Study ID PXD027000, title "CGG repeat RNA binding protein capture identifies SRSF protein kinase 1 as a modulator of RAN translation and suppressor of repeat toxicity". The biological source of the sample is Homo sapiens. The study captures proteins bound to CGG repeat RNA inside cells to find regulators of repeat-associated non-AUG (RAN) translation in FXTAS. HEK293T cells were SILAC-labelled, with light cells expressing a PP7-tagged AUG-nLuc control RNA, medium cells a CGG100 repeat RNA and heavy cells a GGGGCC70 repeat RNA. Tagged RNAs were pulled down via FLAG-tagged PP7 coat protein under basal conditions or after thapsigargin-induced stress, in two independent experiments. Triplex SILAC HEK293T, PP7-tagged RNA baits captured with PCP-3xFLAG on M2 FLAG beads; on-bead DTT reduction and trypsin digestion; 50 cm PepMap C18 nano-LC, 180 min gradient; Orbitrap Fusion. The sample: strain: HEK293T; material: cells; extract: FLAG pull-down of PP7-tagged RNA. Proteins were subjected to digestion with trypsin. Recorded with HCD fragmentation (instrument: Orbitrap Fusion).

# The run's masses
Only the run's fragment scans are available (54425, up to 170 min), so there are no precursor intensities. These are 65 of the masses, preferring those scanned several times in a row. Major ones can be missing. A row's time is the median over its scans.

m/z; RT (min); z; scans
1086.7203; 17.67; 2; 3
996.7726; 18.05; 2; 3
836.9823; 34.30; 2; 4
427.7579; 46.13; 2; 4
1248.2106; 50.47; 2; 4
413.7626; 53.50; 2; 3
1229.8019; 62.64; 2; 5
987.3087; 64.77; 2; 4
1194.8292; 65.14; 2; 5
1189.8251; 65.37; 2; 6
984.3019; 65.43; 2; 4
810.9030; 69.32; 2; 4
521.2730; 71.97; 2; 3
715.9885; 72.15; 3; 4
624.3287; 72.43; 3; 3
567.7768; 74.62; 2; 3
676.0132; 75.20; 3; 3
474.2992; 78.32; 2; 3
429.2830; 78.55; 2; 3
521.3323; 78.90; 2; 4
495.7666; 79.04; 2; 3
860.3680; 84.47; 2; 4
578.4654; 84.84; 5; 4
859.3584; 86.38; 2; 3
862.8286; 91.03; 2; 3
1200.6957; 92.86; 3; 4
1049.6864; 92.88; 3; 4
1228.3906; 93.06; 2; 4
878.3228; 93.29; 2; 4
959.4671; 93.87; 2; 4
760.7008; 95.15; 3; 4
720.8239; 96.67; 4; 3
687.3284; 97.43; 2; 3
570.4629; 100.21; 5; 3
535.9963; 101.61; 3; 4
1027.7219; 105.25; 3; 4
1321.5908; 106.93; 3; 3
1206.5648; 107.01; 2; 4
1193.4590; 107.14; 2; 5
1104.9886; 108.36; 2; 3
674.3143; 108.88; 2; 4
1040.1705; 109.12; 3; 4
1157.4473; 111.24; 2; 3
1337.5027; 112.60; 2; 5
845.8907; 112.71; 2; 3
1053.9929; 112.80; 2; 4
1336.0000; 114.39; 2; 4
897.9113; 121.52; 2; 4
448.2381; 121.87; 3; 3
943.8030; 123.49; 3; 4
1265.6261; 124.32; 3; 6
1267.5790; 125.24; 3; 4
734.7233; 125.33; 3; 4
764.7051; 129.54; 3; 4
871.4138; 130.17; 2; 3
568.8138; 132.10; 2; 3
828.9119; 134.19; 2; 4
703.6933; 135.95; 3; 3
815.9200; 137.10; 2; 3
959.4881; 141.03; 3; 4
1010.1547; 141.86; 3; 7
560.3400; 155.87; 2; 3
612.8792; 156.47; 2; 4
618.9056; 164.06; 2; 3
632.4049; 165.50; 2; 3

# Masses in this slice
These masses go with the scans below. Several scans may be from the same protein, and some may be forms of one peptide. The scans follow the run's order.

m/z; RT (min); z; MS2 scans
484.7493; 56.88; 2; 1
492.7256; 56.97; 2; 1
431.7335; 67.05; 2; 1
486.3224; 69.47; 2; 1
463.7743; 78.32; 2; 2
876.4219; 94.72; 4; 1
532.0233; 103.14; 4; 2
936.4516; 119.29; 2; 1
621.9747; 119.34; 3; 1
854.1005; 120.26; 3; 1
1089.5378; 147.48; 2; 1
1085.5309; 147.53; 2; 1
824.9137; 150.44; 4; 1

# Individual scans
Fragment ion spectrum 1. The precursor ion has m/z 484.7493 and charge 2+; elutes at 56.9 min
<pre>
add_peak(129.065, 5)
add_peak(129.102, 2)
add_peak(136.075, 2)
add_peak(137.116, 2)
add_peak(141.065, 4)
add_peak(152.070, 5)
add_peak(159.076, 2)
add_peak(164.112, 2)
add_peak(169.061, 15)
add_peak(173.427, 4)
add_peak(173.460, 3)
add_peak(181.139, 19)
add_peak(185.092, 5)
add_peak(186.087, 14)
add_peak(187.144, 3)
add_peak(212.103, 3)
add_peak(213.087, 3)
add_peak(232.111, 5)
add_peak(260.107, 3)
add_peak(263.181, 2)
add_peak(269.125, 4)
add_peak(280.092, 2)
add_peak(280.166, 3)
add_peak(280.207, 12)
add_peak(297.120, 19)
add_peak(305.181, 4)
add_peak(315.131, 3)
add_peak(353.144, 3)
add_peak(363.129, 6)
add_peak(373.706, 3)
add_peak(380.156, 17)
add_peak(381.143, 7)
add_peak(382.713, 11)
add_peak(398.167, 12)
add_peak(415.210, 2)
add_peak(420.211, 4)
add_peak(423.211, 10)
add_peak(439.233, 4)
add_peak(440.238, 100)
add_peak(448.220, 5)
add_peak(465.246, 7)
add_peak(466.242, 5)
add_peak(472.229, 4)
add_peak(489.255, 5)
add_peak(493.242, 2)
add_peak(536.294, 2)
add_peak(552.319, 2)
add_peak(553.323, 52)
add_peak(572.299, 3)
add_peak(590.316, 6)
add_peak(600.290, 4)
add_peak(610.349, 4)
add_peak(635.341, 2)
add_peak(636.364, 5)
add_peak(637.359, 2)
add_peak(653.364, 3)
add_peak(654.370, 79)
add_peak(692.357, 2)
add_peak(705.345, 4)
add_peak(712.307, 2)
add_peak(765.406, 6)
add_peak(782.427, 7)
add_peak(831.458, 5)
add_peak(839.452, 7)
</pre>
Annotated peaks: 159.076 is a2 | 164.112 is y1-NH3 | 169.061 is b2-H2O | 181.139 is y1 | 186.087 is internal GQ | 232.111 is internal C[Carbamidomethyl]V-CO | 260.107 is internal C[Carbamidomethyl]V | 263.181 is y2-NH3 | 280.207 is y2 | 297.120 is b3-H2O | 315.131 is b3 | 382.713 is y6-H2O++ | 398.167 is b4-H2O | 423.211 is y3-NH3 | 440.238 is y3 | 536.294 is y4-NH3 | 553.323 is y4 | 636.364 is y5-H2O | 654.370 is y5 | 765.406 is y6-NH3 | 782.427 is y6 | 839.452 is y7
Candidate peptides:
* EGQTIC[Carbamidomethyl]VR[Label:13C(6)] (very strong, 99%)
Source protein: Protein arginine N-methyltransferase 5 (PRMT5, O14744)

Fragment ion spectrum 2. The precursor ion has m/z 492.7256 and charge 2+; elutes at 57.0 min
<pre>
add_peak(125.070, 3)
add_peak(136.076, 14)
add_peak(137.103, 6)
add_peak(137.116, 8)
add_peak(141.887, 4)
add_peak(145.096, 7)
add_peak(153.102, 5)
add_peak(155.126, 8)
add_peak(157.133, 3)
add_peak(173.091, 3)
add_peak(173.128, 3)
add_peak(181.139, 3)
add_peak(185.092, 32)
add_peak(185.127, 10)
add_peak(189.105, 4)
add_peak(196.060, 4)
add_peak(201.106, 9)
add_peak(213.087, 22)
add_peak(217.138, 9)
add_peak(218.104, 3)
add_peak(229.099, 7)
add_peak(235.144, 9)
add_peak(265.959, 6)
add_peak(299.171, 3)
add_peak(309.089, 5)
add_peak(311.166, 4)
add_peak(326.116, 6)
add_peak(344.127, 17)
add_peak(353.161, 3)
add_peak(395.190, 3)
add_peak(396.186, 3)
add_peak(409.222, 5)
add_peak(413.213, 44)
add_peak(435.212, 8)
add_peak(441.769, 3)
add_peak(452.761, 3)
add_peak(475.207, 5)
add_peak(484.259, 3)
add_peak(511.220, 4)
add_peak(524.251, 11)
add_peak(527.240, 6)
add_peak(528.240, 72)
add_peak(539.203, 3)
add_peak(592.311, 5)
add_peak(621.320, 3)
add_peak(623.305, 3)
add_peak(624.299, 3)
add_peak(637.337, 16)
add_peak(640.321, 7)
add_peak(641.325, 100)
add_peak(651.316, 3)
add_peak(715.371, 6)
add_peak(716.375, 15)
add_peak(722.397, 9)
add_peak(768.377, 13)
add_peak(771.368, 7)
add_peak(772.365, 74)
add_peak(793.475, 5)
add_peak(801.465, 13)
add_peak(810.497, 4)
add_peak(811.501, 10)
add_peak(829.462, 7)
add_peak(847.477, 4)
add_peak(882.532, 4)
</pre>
Annotated peaks: 185.092 is a2 | 185.127 is y1 | 201.106 is internal PM-CO | 213.087 is b2 | 229.099 is internal PM | 299.171 is y2 | 326.116 is b3-H2O | 344.127 is b3 | 396.186 is y3-NH3 | 413.213 is y3 | 435.212 is y7++ | 528.240 is y4 | 624.299 is y5-NH3 | 641.325 is y5 | 772.365 is y6
Candidate peptides:
* DPMIDNNR[Label:13C(6)15N(4)] (very strong, 99%)
Source protein: Protein arginine N-methyltransferase 5 (PRMT5, O14744)

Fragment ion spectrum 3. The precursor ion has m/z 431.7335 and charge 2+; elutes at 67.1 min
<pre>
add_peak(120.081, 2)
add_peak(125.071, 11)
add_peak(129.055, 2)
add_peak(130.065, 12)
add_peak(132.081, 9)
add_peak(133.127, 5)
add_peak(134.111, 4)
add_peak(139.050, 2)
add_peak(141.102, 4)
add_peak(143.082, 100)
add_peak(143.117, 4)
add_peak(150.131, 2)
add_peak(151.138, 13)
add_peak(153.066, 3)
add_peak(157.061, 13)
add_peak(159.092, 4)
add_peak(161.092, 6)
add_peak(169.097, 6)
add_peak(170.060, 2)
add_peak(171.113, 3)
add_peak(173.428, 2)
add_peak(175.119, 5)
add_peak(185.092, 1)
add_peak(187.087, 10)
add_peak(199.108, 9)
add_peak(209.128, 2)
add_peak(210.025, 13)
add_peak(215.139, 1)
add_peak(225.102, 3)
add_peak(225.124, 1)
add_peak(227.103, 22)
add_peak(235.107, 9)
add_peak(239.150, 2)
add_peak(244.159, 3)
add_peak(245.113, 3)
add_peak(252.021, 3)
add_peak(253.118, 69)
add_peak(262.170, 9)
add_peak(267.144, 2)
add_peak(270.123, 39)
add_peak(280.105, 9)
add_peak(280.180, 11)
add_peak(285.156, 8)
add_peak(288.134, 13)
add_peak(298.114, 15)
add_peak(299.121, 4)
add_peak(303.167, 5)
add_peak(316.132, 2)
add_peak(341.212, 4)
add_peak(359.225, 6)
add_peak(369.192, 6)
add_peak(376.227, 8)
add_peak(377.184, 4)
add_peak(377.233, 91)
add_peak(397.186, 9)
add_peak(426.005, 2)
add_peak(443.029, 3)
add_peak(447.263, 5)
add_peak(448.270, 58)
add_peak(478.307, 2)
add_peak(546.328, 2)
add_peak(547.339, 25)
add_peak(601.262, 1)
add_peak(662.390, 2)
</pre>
Annotated peaks: 133.127 is y1-H2O | 134.111 is y1-NH3 | 151.138 is y1 | 159.092 is imm W | 262.170 is y2-H2O | 280.180 is y2 | 288.134 is a2 | 316.132 is b2 | 359.225 is y3-H2O | 377.233 is y3 | 397.186 is b3-H2O | 448.270 is y4 | 547.339 is y5
Candidate peptides:
* EWVAPEK[Label:2H(4)] (very strong, 99%)
Source protein: Protein arginine N-methyltransferase 5 (PRMT5, O14744)

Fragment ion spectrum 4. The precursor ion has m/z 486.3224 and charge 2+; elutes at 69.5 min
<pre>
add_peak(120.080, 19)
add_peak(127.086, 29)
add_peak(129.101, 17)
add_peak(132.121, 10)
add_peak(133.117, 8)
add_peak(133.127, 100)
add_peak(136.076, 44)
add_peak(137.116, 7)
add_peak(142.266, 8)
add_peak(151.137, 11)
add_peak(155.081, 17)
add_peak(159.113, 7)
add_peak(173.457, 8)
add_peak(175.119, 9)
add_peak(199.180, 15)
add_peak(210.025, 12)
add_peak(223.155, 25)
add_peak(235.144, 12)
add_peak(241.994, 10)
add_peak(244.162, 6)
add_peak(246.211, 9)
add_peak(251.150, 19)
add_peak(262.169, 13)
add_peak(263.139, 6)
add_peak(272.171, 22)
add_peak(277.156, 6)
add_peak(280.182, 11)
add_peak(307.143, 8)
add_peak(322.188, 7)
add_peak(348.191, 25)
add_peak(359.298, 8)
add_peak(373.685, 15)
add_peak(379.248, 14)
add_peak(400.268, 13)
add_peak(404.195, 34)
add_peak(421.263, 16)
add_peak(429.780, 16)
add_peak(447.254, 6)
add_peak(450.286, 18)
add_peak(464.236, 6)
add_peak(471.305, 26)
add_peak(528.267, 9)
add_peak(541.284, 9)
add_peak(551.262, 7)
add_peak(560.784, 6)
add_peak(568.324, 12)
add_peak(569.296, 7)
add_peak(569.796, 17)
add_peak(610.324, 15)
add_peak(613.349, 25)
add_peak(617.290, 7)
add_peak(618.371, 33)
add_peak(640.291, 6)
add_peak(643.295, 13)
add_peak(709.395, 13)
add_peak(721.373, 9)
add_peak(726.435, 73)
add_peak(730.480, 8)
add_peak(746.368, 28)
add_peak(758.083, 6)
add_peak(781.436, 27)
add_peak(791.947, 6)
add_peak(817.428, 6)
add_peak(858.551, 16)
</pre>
Annotated peaks: 133.127 is y1-H2O | 136.076 is imm Y | 151.137 is y1 | 246.211 is b2 | 262.169 is y2-H2O | 280.182 is y2 | 348.191 is internal LYA | 359.298 is b3 | 379.248 is y3 | 421.263 is y7-NH3++ | 429.780 is y7++ | 450.286 is y4 | 613.349 is y5 | 726.435 is y6 | 858.551 is y7
Candidate peptides:
* IK[Label:2H(4)]LYAVEK[Label:2H(4)] (very strong, 99%)
Source protein: Protein arginine N-methyltransferase 5 (PRMT5, O14744)

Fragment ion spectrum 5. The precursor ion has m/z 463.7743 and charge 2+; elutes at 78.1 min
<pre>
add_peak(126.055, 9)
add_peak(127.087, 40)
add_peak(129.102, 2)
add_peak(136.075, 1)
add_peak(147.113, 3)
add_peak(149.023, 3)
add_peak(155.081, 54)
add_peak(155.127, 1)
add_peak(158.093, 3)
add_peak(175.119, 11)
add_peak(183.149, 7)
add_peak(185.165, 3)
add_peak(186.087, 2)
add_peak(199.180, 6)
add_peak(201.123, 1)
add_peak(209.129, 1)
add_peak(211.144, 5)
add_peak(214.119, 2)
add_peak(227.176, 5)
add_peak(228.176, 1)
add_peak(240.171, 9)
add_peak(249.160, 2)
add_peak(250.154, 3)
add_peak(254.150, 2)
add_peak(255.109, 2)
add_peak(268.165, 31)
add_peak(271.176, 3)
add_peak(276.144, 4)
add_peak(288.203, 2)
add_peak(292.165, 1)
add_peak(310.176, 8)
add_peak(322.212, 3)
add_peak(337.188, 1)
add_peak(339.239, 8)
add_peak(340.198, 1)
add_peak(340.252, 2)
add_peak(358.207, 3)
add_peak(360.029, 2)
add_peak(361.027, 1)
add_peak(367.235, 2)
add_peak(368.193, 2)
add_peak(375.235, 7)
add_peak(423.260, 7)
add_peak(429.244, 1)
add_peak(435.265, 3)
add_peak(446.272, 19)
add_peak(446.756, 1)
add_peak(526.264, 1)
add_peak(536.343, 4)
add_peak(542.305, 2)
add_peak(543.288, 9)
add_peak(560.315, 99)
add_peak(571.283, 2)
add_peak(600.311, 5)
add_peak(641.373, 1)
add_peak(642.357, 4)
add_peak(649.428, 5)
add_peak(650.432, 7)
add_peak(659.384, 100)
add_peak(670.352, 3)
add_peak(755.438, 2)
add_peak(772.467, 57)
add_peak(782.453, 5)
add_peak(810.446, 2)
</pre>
Annotated peaks: 127.087 is a2 | 155.081 is b2 | 158.093 is y1-NH3 | 175.119 is y1 | 183.149 is internal PL-CO | 186.087 is internal NA | 201.123 is internal SL | 211.144 is internal PL | 214.119 is internal VN | 240.171 is a3 | 250.154 is b3-H2O | 268.165 is b3 | 271.176 is y2-NH3 | 288.203 is y2 | 339.239 is a4 | 358.207 is y3-NH3 | 367.235 is b4 | 375.235 is y3 | 429.244 is y4-NH3 | 435.265 is y8++ | 446.272 is y4 | 542.305 is y5-H2O | 543.288 is y5-NH3 | 560.315 is y5 | 641.373 is y6-H2O | 642.357 is y6-NH3 | 659.384 is y6 | 755.438 is y7-NH3 | 772.467 is y7
Candidate peptides:
* GPLVNASLR (very strong, 99%)
Source protein: Protein arginine N-methyltransferase 5 (PRMT5, O14744)

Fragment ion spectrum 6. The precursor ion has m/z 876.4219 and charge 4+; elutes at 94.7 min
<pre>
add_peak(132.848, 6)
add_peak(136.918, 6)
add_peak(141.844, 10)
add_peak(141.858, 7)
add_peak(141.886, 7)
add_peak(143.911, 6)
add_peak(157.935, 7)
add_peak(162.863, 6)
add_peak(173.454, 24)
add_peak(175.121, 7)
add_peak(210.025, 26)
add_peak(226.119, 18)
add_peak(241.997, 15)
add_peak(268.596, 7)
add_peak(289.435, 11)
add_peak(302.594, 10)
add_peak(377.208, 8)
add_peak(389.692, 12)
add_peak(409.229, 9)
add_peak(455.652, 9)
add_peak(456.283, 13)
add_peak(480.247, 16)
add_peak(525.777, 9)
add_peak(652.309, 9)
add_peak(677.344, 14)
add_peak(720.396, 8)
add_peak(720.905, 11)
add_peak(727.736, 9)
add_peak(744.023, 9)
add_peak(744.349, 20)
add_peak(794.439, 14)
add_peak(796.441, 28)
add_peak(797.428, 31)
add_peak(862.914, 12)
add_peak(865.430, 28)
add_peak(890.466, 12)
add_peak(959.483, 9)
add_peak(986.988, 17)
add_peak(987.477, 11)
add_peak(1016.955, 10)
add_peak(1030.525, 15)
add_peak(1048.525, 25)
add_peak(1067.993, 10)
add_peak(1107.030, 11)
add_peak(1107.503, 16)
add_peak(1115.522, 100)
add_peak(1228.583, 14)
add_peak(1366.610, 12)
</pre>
Annotated peaks: 409.229 is y3 | 480.247 is b8-H2O++ | 677.344 is y11++ | 744.023 is y18+++ | 862.914 is y14++ | 865.430 is y7 | 890.466 is b7 | 959.483 is b8-H2O | 986.988 is y16++ | 1030.525 is b9-H2O | 1048.525 is b9 | 1115.522 is y18++
Candidate peptides:
* LHNFHQLSAPQPC[Carbamidomethyl]FTFSHPNR[Label:13C(6)]DPMIDNNR[Label:13C(6)] (strong, 90%)
Source protein: Protein arginine N-methyltransferase 5 (PRMT5, O14744)

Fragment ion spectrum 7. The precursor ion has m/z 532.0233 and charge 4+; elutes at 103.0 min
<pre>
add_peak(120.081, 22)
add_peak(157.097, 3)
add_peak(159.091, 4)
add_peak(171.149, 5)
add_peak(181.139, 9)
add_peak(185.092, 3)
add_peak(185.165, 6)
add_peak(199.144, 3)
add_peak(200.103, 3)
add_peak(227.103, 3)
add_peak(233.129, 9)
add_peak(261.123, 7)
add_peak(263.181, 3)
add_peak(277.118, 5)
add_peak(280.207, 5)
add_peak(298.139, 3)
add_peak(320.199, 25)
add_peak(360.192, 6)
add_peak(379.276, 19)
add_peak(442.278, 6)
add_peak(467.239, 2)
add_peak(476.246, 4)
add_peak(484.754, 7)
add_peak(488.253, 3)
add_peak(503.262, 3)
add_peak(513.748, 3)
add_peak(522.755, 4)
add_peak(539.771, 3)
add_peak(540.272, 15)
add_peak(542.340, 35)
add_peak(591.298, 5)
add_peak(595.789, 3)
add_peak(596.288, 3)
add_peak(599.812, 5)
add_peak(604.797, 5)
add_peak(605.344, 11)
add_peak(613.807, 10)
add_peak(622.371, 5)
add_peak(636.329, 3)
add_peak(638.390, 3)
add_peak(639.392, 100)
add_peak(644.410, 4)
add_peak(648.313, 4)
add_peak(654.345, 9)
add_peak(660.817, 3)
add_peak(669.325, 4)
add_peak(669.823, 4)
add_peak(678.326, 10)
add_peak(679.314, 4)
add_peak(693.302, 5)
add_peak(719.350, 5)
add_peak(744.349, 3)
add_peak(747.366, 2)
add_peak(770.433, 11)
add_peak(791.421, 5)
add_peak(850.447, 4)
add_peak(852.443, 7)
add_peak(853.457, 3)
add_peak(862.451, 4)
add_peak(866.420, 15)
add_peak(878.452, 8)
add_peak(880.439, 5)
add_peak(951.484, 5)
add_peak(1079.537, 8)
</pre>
Annotated peaks: 120.081 is imm F | 171.149 is internal VV-CO | 181.139 is y1 | 199.144 is internal VV | 200.103 is internal AQ | 227.103 is internal PE | 233.129 is internal PY-CO | 261.123 is internal PY | 263.181 is y2-NH3 | 277.118 is internal FE | 280.207 is y2 | 298.139 is internal PEA | 320.199 is y5++ | 360.192 is internal PYV | 379.276 is y3 | 467.239 is b8-H2O++ | 476.246 is b8++ | 540.272 is b9++ | 542.340 is y4 | 604.797 is b10-H2O++ | 613.807 is b10++ | 622.371 is y5-NH3 | 636.329 is b5-H2O | 639.392 is y5 | 654.345 is b5 | 669.325 is b11-H2O++ | 669.823 is b11-H2O++ iso1 | 678.326 is b11++ | 770.433 is y6 | 852.443 is a7 | 880.439 is b7 | 951.484 is b8 | 1079.537 is b9
Candidate peptides:
* EK[Label:2H(4)]DR[Label:13C(6)]DPEAQFEMPYVVR[Label:13C(6)] (very strong, 99%)
Source protein: Protein arginine N-methyltransferase 5 (PRMT5, O14744)

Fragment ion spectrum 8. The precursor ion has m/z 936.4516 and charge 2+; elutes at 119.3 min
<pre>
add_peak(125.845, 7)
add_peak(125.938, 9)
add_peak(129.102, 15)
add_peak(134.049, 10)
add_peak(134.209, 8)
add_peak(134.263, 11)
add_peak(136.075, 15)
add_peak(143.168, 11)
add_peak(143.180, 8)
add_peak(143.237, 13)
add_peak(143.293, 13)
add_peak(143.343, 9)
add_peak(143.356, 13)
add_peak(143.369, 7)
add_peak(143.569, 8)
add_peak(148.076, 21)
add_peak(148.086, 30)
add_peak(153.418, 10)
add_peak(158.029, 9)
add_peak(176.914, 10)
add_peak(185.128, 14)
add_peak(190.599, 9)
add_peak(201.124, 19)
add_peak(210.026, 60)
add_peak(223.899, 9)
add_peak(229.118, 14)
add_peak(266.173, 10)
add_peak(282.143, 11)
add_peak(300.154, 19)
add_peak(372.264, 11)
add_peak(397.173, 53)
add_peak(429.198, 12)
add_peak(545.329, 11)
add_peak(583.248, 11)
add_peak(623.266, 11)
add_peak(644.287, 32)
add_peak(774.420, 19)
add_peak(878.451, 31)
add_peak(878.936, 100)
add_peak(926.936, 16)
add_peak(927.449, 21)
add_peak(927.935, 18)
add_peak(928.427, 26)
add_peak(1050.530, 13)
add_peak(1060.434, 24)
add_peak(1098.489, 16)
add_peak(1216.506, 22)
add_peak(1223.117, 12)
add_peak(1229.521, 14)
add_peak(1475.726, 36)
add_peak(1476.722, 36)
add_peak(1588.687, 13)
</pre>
Annotated peaks: 136.075 is imm Y | 185.128 is y1 | 282.143 is b2 | 397.173 is b3 | 623.266 is b5 | 774.420 is y6 | 878.936 is y14++ | 927.449 is parent-H2O++ | 927.935 is parent-NH3++ | 1050.530 is y8 | 1098.489 is b9 | 1229.521 is b10 | 1475.726 is y12 | 1476.722 is y12 iso1 | 1588.687 is b13
Candidate peptides:
* DR[Label:13C(6)15N(4)]DPEAQFEMPYVVR[Label:13C(6)15N(4)] (strong, 90%)
Source protein: Protein arginine N-methyltransferase 5 (PRMT5, O14744)

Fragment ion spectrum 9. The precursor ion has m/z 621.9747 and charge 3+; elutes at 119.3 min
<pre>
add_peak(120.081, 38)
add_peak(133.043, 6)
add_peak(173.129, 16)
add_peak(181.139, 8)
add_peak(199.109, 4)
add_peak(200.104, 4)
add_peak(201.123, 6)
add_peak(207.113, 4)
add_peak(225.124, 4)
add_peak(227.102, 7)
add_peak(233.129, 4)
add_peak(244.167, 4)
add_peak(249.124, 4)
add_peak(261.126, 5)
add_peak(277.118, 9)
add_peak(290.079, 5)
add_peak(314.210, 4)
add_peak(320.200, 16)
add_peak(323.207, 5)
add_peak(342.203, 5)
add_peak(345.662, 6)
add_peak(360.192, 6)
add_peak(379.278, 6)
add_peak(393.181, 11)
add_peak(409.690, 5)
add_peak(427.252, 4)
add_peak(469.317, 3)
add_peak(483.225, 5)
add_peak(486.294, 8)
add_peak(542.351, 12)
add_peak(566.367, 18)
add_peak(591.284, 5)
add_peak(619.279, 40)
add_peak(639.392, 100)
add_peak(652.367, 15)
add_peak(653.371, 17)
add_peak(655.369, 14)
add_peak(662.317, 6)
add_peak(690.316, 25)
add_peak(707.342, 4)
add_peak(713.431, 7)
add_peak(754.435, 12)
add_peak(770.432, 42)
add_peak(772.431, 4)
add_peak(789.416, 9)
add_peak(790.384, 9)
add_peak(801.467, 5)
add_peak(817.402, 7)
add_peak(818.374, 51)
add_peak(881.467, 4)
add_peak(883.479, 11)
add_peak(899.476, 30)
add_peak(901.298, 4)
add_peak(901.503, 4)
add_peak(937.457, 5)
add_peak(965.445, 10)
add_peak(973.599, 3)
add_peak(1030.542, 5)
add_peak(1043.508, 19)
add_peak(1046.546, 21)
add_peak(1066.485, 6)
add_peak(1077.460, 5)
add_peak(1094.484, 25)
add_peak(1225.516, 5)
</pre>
Compared with scan 7, the neutral mass is about 261.16 Da lighter. The peaks in common include scan 7's y1, y3, y5, y5++ and y6. Moved by the same mass, divided by the ion's charge: that scan's b5 to 393.181 (b3 here), b7 to 619.279 (b5 here), b8 to 690.316 (b6 here), b8++ to 345.662 (b6++ here), b9 to 818.374 (b7 here).
Annotated peaks: 120.081 is imm F | 181.139 is y1 | 199.109 is internal PE-CO | 200.104 is internal AQ | 227.102 is internal PE | 249.124 is internal FE-CO | 261.126 is b2-NH3 | 277.118 is internal FE | 320.200 is y5++ | 345.662 is b6++ | 360.192 is internal PYV | 379.278 is y3 | 393.181 is b3 | 409.690 is b7++ | 483.225 is b8++ | 591.284 is a5 | 619.279 is b5 | 639.392 is y5 | 662.317 is a6 | 690.316 is b6 | 770.432 is y6 | 790.384 is a7 | 818.374 is b7 | 881.467 is y7-H2O | 899.476 is y7 | 965.445 is b8 | 1046.546 is y8 | 1066.485 is a9 | 1077.460 is b9-NH3 | 1094.484 is b9 | 1225.516 is b10
Candidate peptides:
* DR[Label:13C(6)]DPEAQFEMPYVVR[Label:13C(6)] (very strong, 99%)
Source protein: Protein arginine N-methyltransferase 5 (PRMT5, O14744)

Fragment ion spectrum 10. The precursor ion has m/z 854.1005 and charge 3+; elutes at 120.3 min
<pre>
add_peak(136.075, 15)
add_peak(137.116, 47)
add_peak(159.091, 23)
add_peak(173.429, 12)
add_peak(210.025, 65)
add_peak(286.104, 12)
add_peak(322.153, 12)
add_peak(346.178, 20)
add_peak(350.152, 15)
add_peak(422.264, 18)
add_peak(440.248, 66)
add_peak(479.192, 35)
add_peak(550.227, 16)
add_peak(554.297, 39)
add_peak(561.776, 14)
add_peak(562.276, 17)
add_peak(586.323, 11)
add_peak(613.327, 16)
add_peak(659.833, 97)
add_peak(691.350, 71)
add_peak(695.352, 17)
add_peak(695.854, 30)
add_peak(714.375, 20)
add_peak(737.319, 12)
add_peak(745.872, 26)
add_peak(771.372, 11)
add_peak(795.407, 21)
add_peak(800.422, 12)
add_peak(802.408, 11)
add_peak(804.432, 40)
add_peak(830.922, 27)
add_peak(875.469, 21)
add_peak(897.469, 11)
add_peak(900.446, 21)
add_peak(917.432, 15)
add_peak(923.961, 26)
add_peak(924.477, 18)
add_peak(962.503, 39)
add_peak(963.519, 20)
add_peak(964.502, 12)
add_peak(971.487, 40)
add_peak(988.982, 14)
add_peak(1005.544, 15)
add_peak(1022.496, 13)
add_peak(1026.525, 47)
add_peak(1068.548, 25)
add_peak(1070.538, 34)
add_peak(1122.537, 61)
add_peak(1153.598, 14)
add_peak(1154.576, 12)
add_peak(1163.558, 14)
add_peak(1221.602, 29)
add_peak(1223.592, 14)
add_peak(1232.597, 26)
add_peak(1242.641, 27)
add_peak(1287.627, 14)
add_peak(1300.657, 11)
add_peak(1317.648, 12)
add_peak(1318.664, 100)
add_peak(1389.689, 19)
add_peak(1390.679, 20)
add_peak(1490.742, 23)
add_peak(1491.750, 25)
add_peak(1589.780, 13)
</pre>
Annotated peaks: 136.075 is imm Y | 159.091 is imm W | 322.153 is internal WY-CO | 346.178 is y6++ | 350.152 is internal WY | 422.264 is b3 | 440.248 is y4 | 479.192 is internal WYE | 550.227 is internal YEWA | 554.297 is y5 | 561.776 is y10++ | 562.276 is y10++ iso1 | 659.833 is y12++ | 691.350 is y6 | 695.352 is y13++ | 714.375 is b5 | 745.872 is y14++ | 795.407 is y15++ | 804.432 is y7 | 830.922 is y16++ | 875.469 is y8 | 900.446 is b6 | 923.961 is y17++ | 962.503 is y9 | 971.487 is b7 | 1070.538 is b8 | 1122.537 is y10 | 1153.598 is b9-H2O | 1154.576 is b9-NH3 | 1221.602 is y11 | 1242.641 is b10 | 1300.657 is y12-H2O | 1318.664 is y12 | 1389.689 is y13 | 1490.742 is y14 | 1491.750 is y14 iso1 | 1589.780 is y15
Candidate peptides:
* K[Label:13C(6)15N(2)]VWYEWAVTAPVC[Carbamidomethyl]SAIHNPTGR[Label:13C(6)15N(4)] (very strong, 99%)
Source protein: Protein arginine N-methyltransferase 5 (PRMT5, O14744)

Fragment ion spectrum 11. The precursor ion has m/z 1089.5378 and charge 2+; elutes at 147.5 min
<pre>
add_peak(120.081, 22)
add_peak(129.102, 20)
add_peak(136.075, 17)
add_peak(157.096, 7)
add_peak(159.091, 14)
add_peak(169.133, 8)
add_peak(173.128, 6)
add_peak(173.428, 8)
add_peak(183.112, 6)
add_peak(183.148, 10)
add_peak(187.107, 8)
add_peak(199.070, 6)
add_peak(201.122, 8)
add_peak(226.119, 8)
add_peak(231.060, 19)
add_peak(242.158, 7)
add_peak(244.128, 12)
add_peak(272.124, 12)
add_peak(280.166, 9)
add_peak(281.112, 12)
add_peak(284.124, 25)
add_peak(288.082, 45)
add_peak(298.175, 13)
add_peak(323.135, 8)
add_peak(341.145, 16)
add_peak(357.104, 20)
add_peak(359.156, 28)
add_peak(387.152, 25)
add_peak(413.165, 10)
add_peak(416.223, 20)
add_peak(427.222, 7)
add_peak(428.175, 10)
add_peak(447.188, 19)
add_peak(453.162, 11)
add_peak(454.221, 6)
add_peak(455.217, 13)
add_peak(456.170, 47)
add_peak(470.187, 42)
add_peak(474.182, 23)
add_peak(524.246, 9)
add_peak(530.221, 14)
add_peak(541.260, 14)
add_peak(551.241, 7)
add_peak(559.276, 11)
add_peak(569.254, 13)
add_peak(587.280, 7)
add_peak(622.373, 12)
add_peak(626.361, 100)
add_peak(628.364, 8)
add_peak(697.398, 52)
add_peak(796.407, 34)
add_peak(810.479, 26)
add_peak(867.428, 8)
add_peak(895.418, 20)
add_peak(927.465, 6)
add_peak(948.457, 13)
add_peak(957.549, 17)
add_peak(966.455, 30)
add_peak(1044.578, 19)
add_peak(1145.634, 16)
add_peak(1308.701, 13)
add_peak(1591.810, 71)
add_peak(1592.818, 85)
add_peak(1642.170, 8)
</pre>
Annotated peaks: 120.081 is imm F | 129.102 is internal GV-CO | 136.075 is imm Y | 157.096 is internal GV | 173.128 is internal SI-CO | 183.112 is internal SI-H2O | 187.107 is internal VS | 201.122 is internal SI | 226.119 is internal GVS-H2O | 231.060 is b2 | 242.158 is y2 | 244.128 is internal GVS | 272.124 is internal DGV | 280.166 is internal SIP-H2O | 284.124 is internal PGE | 288.082 is b3 | 298.175 is internal SIP | 359.156 is a4 | 387.152 is b4 | 416.223 is y4 | 447.188 is internal PGEY | 456.170 is b5-H2O | 474.182 is b5 | 569.254 is b6-H2O | 626.361 is y6 | 697.398 is y7 | 796.407 is y15++ | 810.479 is y8 | 957.549 is y9 | 1044.578 is y10 | 1145.634 is y11 | 1308.701 is y12 | 1591.810 is y15 | 1592.818 is y15 iso1
Candidate peptides:
* DDGVSIPGEYTSFLAPISSSK[Label:13C(6)15N(2)] (very strong, 99%)
Source protein: Protein arginine N-methyltransferase 5 (PRMT5, O14744)

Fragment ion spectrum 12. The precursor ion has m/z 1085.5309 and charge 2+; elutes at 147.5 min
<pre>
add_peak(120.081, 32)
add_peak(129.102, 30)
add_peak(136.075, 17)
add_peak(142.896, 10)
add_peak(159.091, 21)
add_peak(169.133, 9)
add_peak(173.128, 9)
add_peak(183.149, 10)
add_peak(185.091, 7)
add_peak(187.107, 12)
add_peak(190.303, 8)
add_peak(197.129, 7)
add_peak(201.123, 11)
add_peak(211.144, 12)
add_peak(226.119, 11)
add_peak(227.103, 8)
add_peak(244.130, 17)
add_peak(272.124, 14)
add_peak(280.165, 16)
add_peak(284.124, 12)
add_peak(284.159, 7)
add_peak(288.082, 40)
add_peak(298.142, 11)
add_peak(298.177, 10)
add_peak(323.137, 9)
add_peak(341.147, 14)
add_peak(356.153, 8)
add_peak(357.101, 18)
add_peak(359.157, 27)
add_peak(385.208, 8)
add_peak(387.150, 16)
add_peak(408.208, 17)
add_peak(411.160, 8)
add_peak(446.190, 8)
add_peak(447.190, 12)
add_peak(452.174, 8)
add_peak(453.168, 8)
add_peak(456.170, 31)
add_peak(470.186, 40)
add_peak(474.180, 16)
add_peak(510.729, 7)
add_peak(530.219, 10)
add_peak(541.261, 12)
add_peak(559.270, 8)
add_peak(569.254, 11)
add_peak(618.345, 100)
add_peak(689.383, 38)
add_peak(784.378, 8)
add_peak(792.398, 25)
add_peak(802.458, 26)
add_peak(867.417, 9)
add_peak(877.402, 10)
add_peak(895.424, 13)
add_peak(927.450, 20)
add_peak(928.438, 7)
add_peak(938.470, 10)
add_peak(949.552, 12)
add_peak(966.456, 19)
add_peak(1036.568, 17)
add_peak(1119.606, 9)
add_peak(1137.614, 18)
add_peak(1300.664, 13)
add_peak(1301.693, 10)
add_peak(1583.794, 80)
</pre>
Compared with scan 11, this peptide measures about 8.01 Da lighter. Recurring here: scan 11's b3, b4 and b5. Shifted by that mass: scan 11's y4 to 408.208, y6 to 618.345, y7 to 689.383, y8 to 802.458, y10 to 1036.568.
Annotated peaks: 120.081 is imm F | 129.102 is y1-H2O | 136.075 is imm Y | 173.128 is internal SI-CO | 183.149 is internal IP-CO | 187.107 is internal VS | 201.123 is internal SI | 211.144 is internal IP | 226.119 is internal GVS-H2O | 244.130 is internal GVS | 272.124 is internal DGV | 280.165 is internal SIP-H2O | 284.124 is internal PGE | 288.082 is b3 | 298.177 is internal SIP | 359.157 is a4 | 385.208 is internal PISS | 387.150 is b4 | 408.208 is y4 | 446.190 is a5 | 447.190 is internal PGEY | 456.170 is b5-H2O | 474.180 is b5 | 569.254 is b6-H2O | 618.345 is y6 | 689.383 is y7 | 792.398 is y15++ | 802.458 is y8 | 1036.568 is y10 | 1119.606 is y11-H2O | 1137.614 is y11 | 1300.664 is y12 | 1583.794 is y15
Candidate peptides:
* DDGVSIPGEYTSFLAPISSSK (very strong, 99%)
Source protein: Protein arginine N-methyltransferase 5 (PRMT5, O14744)

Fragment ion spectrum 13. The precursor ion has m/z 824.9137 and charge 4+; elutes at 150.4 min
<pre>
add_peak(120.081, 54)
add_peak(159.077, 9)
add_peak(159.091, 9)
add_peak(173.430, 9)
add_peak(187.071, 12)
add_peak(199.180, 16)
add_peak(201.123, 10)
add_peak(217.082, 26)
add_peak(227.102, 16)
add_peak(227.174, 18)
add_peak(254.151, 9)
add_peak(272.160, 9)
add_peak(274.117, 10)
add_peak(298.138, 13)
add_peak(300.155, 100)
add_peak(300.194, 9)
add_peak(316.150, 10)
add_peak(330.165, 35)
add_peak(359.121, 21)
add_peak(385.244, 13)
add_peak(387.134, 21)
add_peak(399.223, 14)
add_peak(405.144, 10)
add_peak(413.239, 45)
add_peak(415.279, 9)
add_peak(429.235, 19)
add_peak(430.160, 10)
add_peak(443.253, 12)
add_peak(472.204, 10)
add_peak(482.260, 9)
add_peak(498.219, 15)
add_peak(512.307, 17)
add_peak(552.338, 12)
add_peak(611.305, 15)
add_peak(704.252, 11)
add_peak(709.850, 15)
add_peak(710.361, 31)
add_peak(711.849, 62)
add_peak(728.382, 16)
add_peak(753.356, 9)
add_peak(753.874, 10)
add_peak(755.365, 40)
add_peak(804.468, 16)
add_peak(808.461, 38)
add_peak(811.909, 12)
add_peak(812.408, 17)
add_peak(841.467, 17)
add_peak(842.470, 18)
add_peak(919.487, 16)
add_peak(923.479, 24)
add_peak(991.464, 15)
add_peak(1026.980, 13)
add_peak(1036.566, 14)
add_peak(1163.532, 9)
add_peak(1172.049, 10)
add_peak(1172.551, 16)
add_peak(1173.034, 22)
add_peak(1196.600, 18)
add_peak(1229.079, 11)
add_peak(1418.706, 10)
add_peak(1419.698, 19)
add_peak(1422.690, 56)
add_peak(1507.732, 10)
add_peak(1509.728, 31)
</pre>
Annotated peaks: 120.081 is imm F | 159.077 is a2 | 187.071 is b2 | 199.180 is internal II-CO | 201.123 is internal LS | 217.082 is internal SE | 227.102 is internal PE | 227.174 is internal II | 272.160 is a3 | 298.138 is internal VSE-H2O | 300.155 is b3 | 300.194 is internal IVS | 316.150 is internal VSE | 330.165 is internal SEL | 359.121 is internal DNE | 385.244 is a4 | 387.134 is internal PEC[Carbamidomethyl] | 413.239 is b4 | 415.279 is y3 | 429.235 is internal IVSE | 430.160 is internal ADNE | 443.253 is internal SELL | 472.204 is internal DNEL | 512.307 is b5 | 552.338 is y4 | 711.849 is y12++ | 728.382 is b7 | 755.365 is y13++ | 808.461 is y7 | 811.909 is y14++ | 812.408 is y14++ iso1 | 841.467 is b8 | 923.479 is y8 | 1036.566 is y9 | 1163.532 is y21-NH3++ | 1172.049 is y21++ | 1172.551 is y21++ iso1 | 1196.600 is y10 | 1422.690 is y12 | 1509.728 is y13
Candidate peptides:
* ADIIVSELLGSFADNELSPEC[Carbamidomethyl]LDGAQHFLK[Label:13C(6)15N(2)] (very strong, 99%)
Source protein: Protein arginine N-methyltransferase 5 (PRMT5, O14744)

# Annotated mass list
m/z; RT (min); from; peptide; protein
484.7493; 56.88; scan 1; EGQTIC[Carbamidomethyl]VR[Label:13C(6)]; PRMT5
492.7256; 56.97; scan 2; DPMIDNNR[Label:13C(6)15N(4)]; PRMT5
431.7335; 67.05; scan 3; EWVAPEK[Label:2H(4)]; PRMT5
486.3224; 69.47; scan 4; IK[Label:2H(4)]LYAVEK[Label:2H(4)]; PRMT5
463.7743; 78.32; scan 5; GPLVNASLR; PRMT5
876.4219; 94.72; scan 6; LHNFHQLSAPQPC[Carbamidomethyl]FTFSHPNR[Label:13C(6)]DPMIDNNR[Label:13C(6)]; PRMT5
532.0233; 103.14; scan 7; EK[Label:2H(4)]DR[Label:13C(6)]DPEAQFEMPYVVR[Label:13C(6)]; PRMT5
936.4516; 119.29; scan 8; DR[Label:13C(6)15N(4)]DPEAQFEMPYVVR[Label:13C(6)15N(4)]; PRMT5
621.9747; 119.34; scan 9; DR[Label:13C(6)]DPEAQFEMPYVVR[Label:13C(6)]; PRMT5
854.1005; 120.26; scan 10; K[Label:13C(6)15N(2)]VWYEWAVTAPVC[Carbamidomethyl]SAIHNPTGR[Label:13C(6)15N(4)]; PRMT5
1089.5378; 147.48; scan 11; DDGVSIPGEYTSFLAPISSSK[Label:13C(6)15N(2)]; PRMT5
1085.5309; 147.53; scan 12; DDGVSIPGEYTSFLAPISSSK; PRMT5
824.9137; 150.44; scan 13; ADIIVSELLGSFADNELSPEC[Carbamidomethyl]LDGAQHFLK[Label:13C(6)15N(2)]; PRMT5

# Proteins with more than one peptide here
- Scans 1, 2, 3, 4, 5, 6, 7, 8, 9, 10, 11, 12 and 13: 11 peptides of Protein arginine N-methyltransferase 5 (PRMT5, O14744). These scans cover residues 369-377, 386-393, 422-479, 489-534, 594-601 and 610-631 of its 637 residues.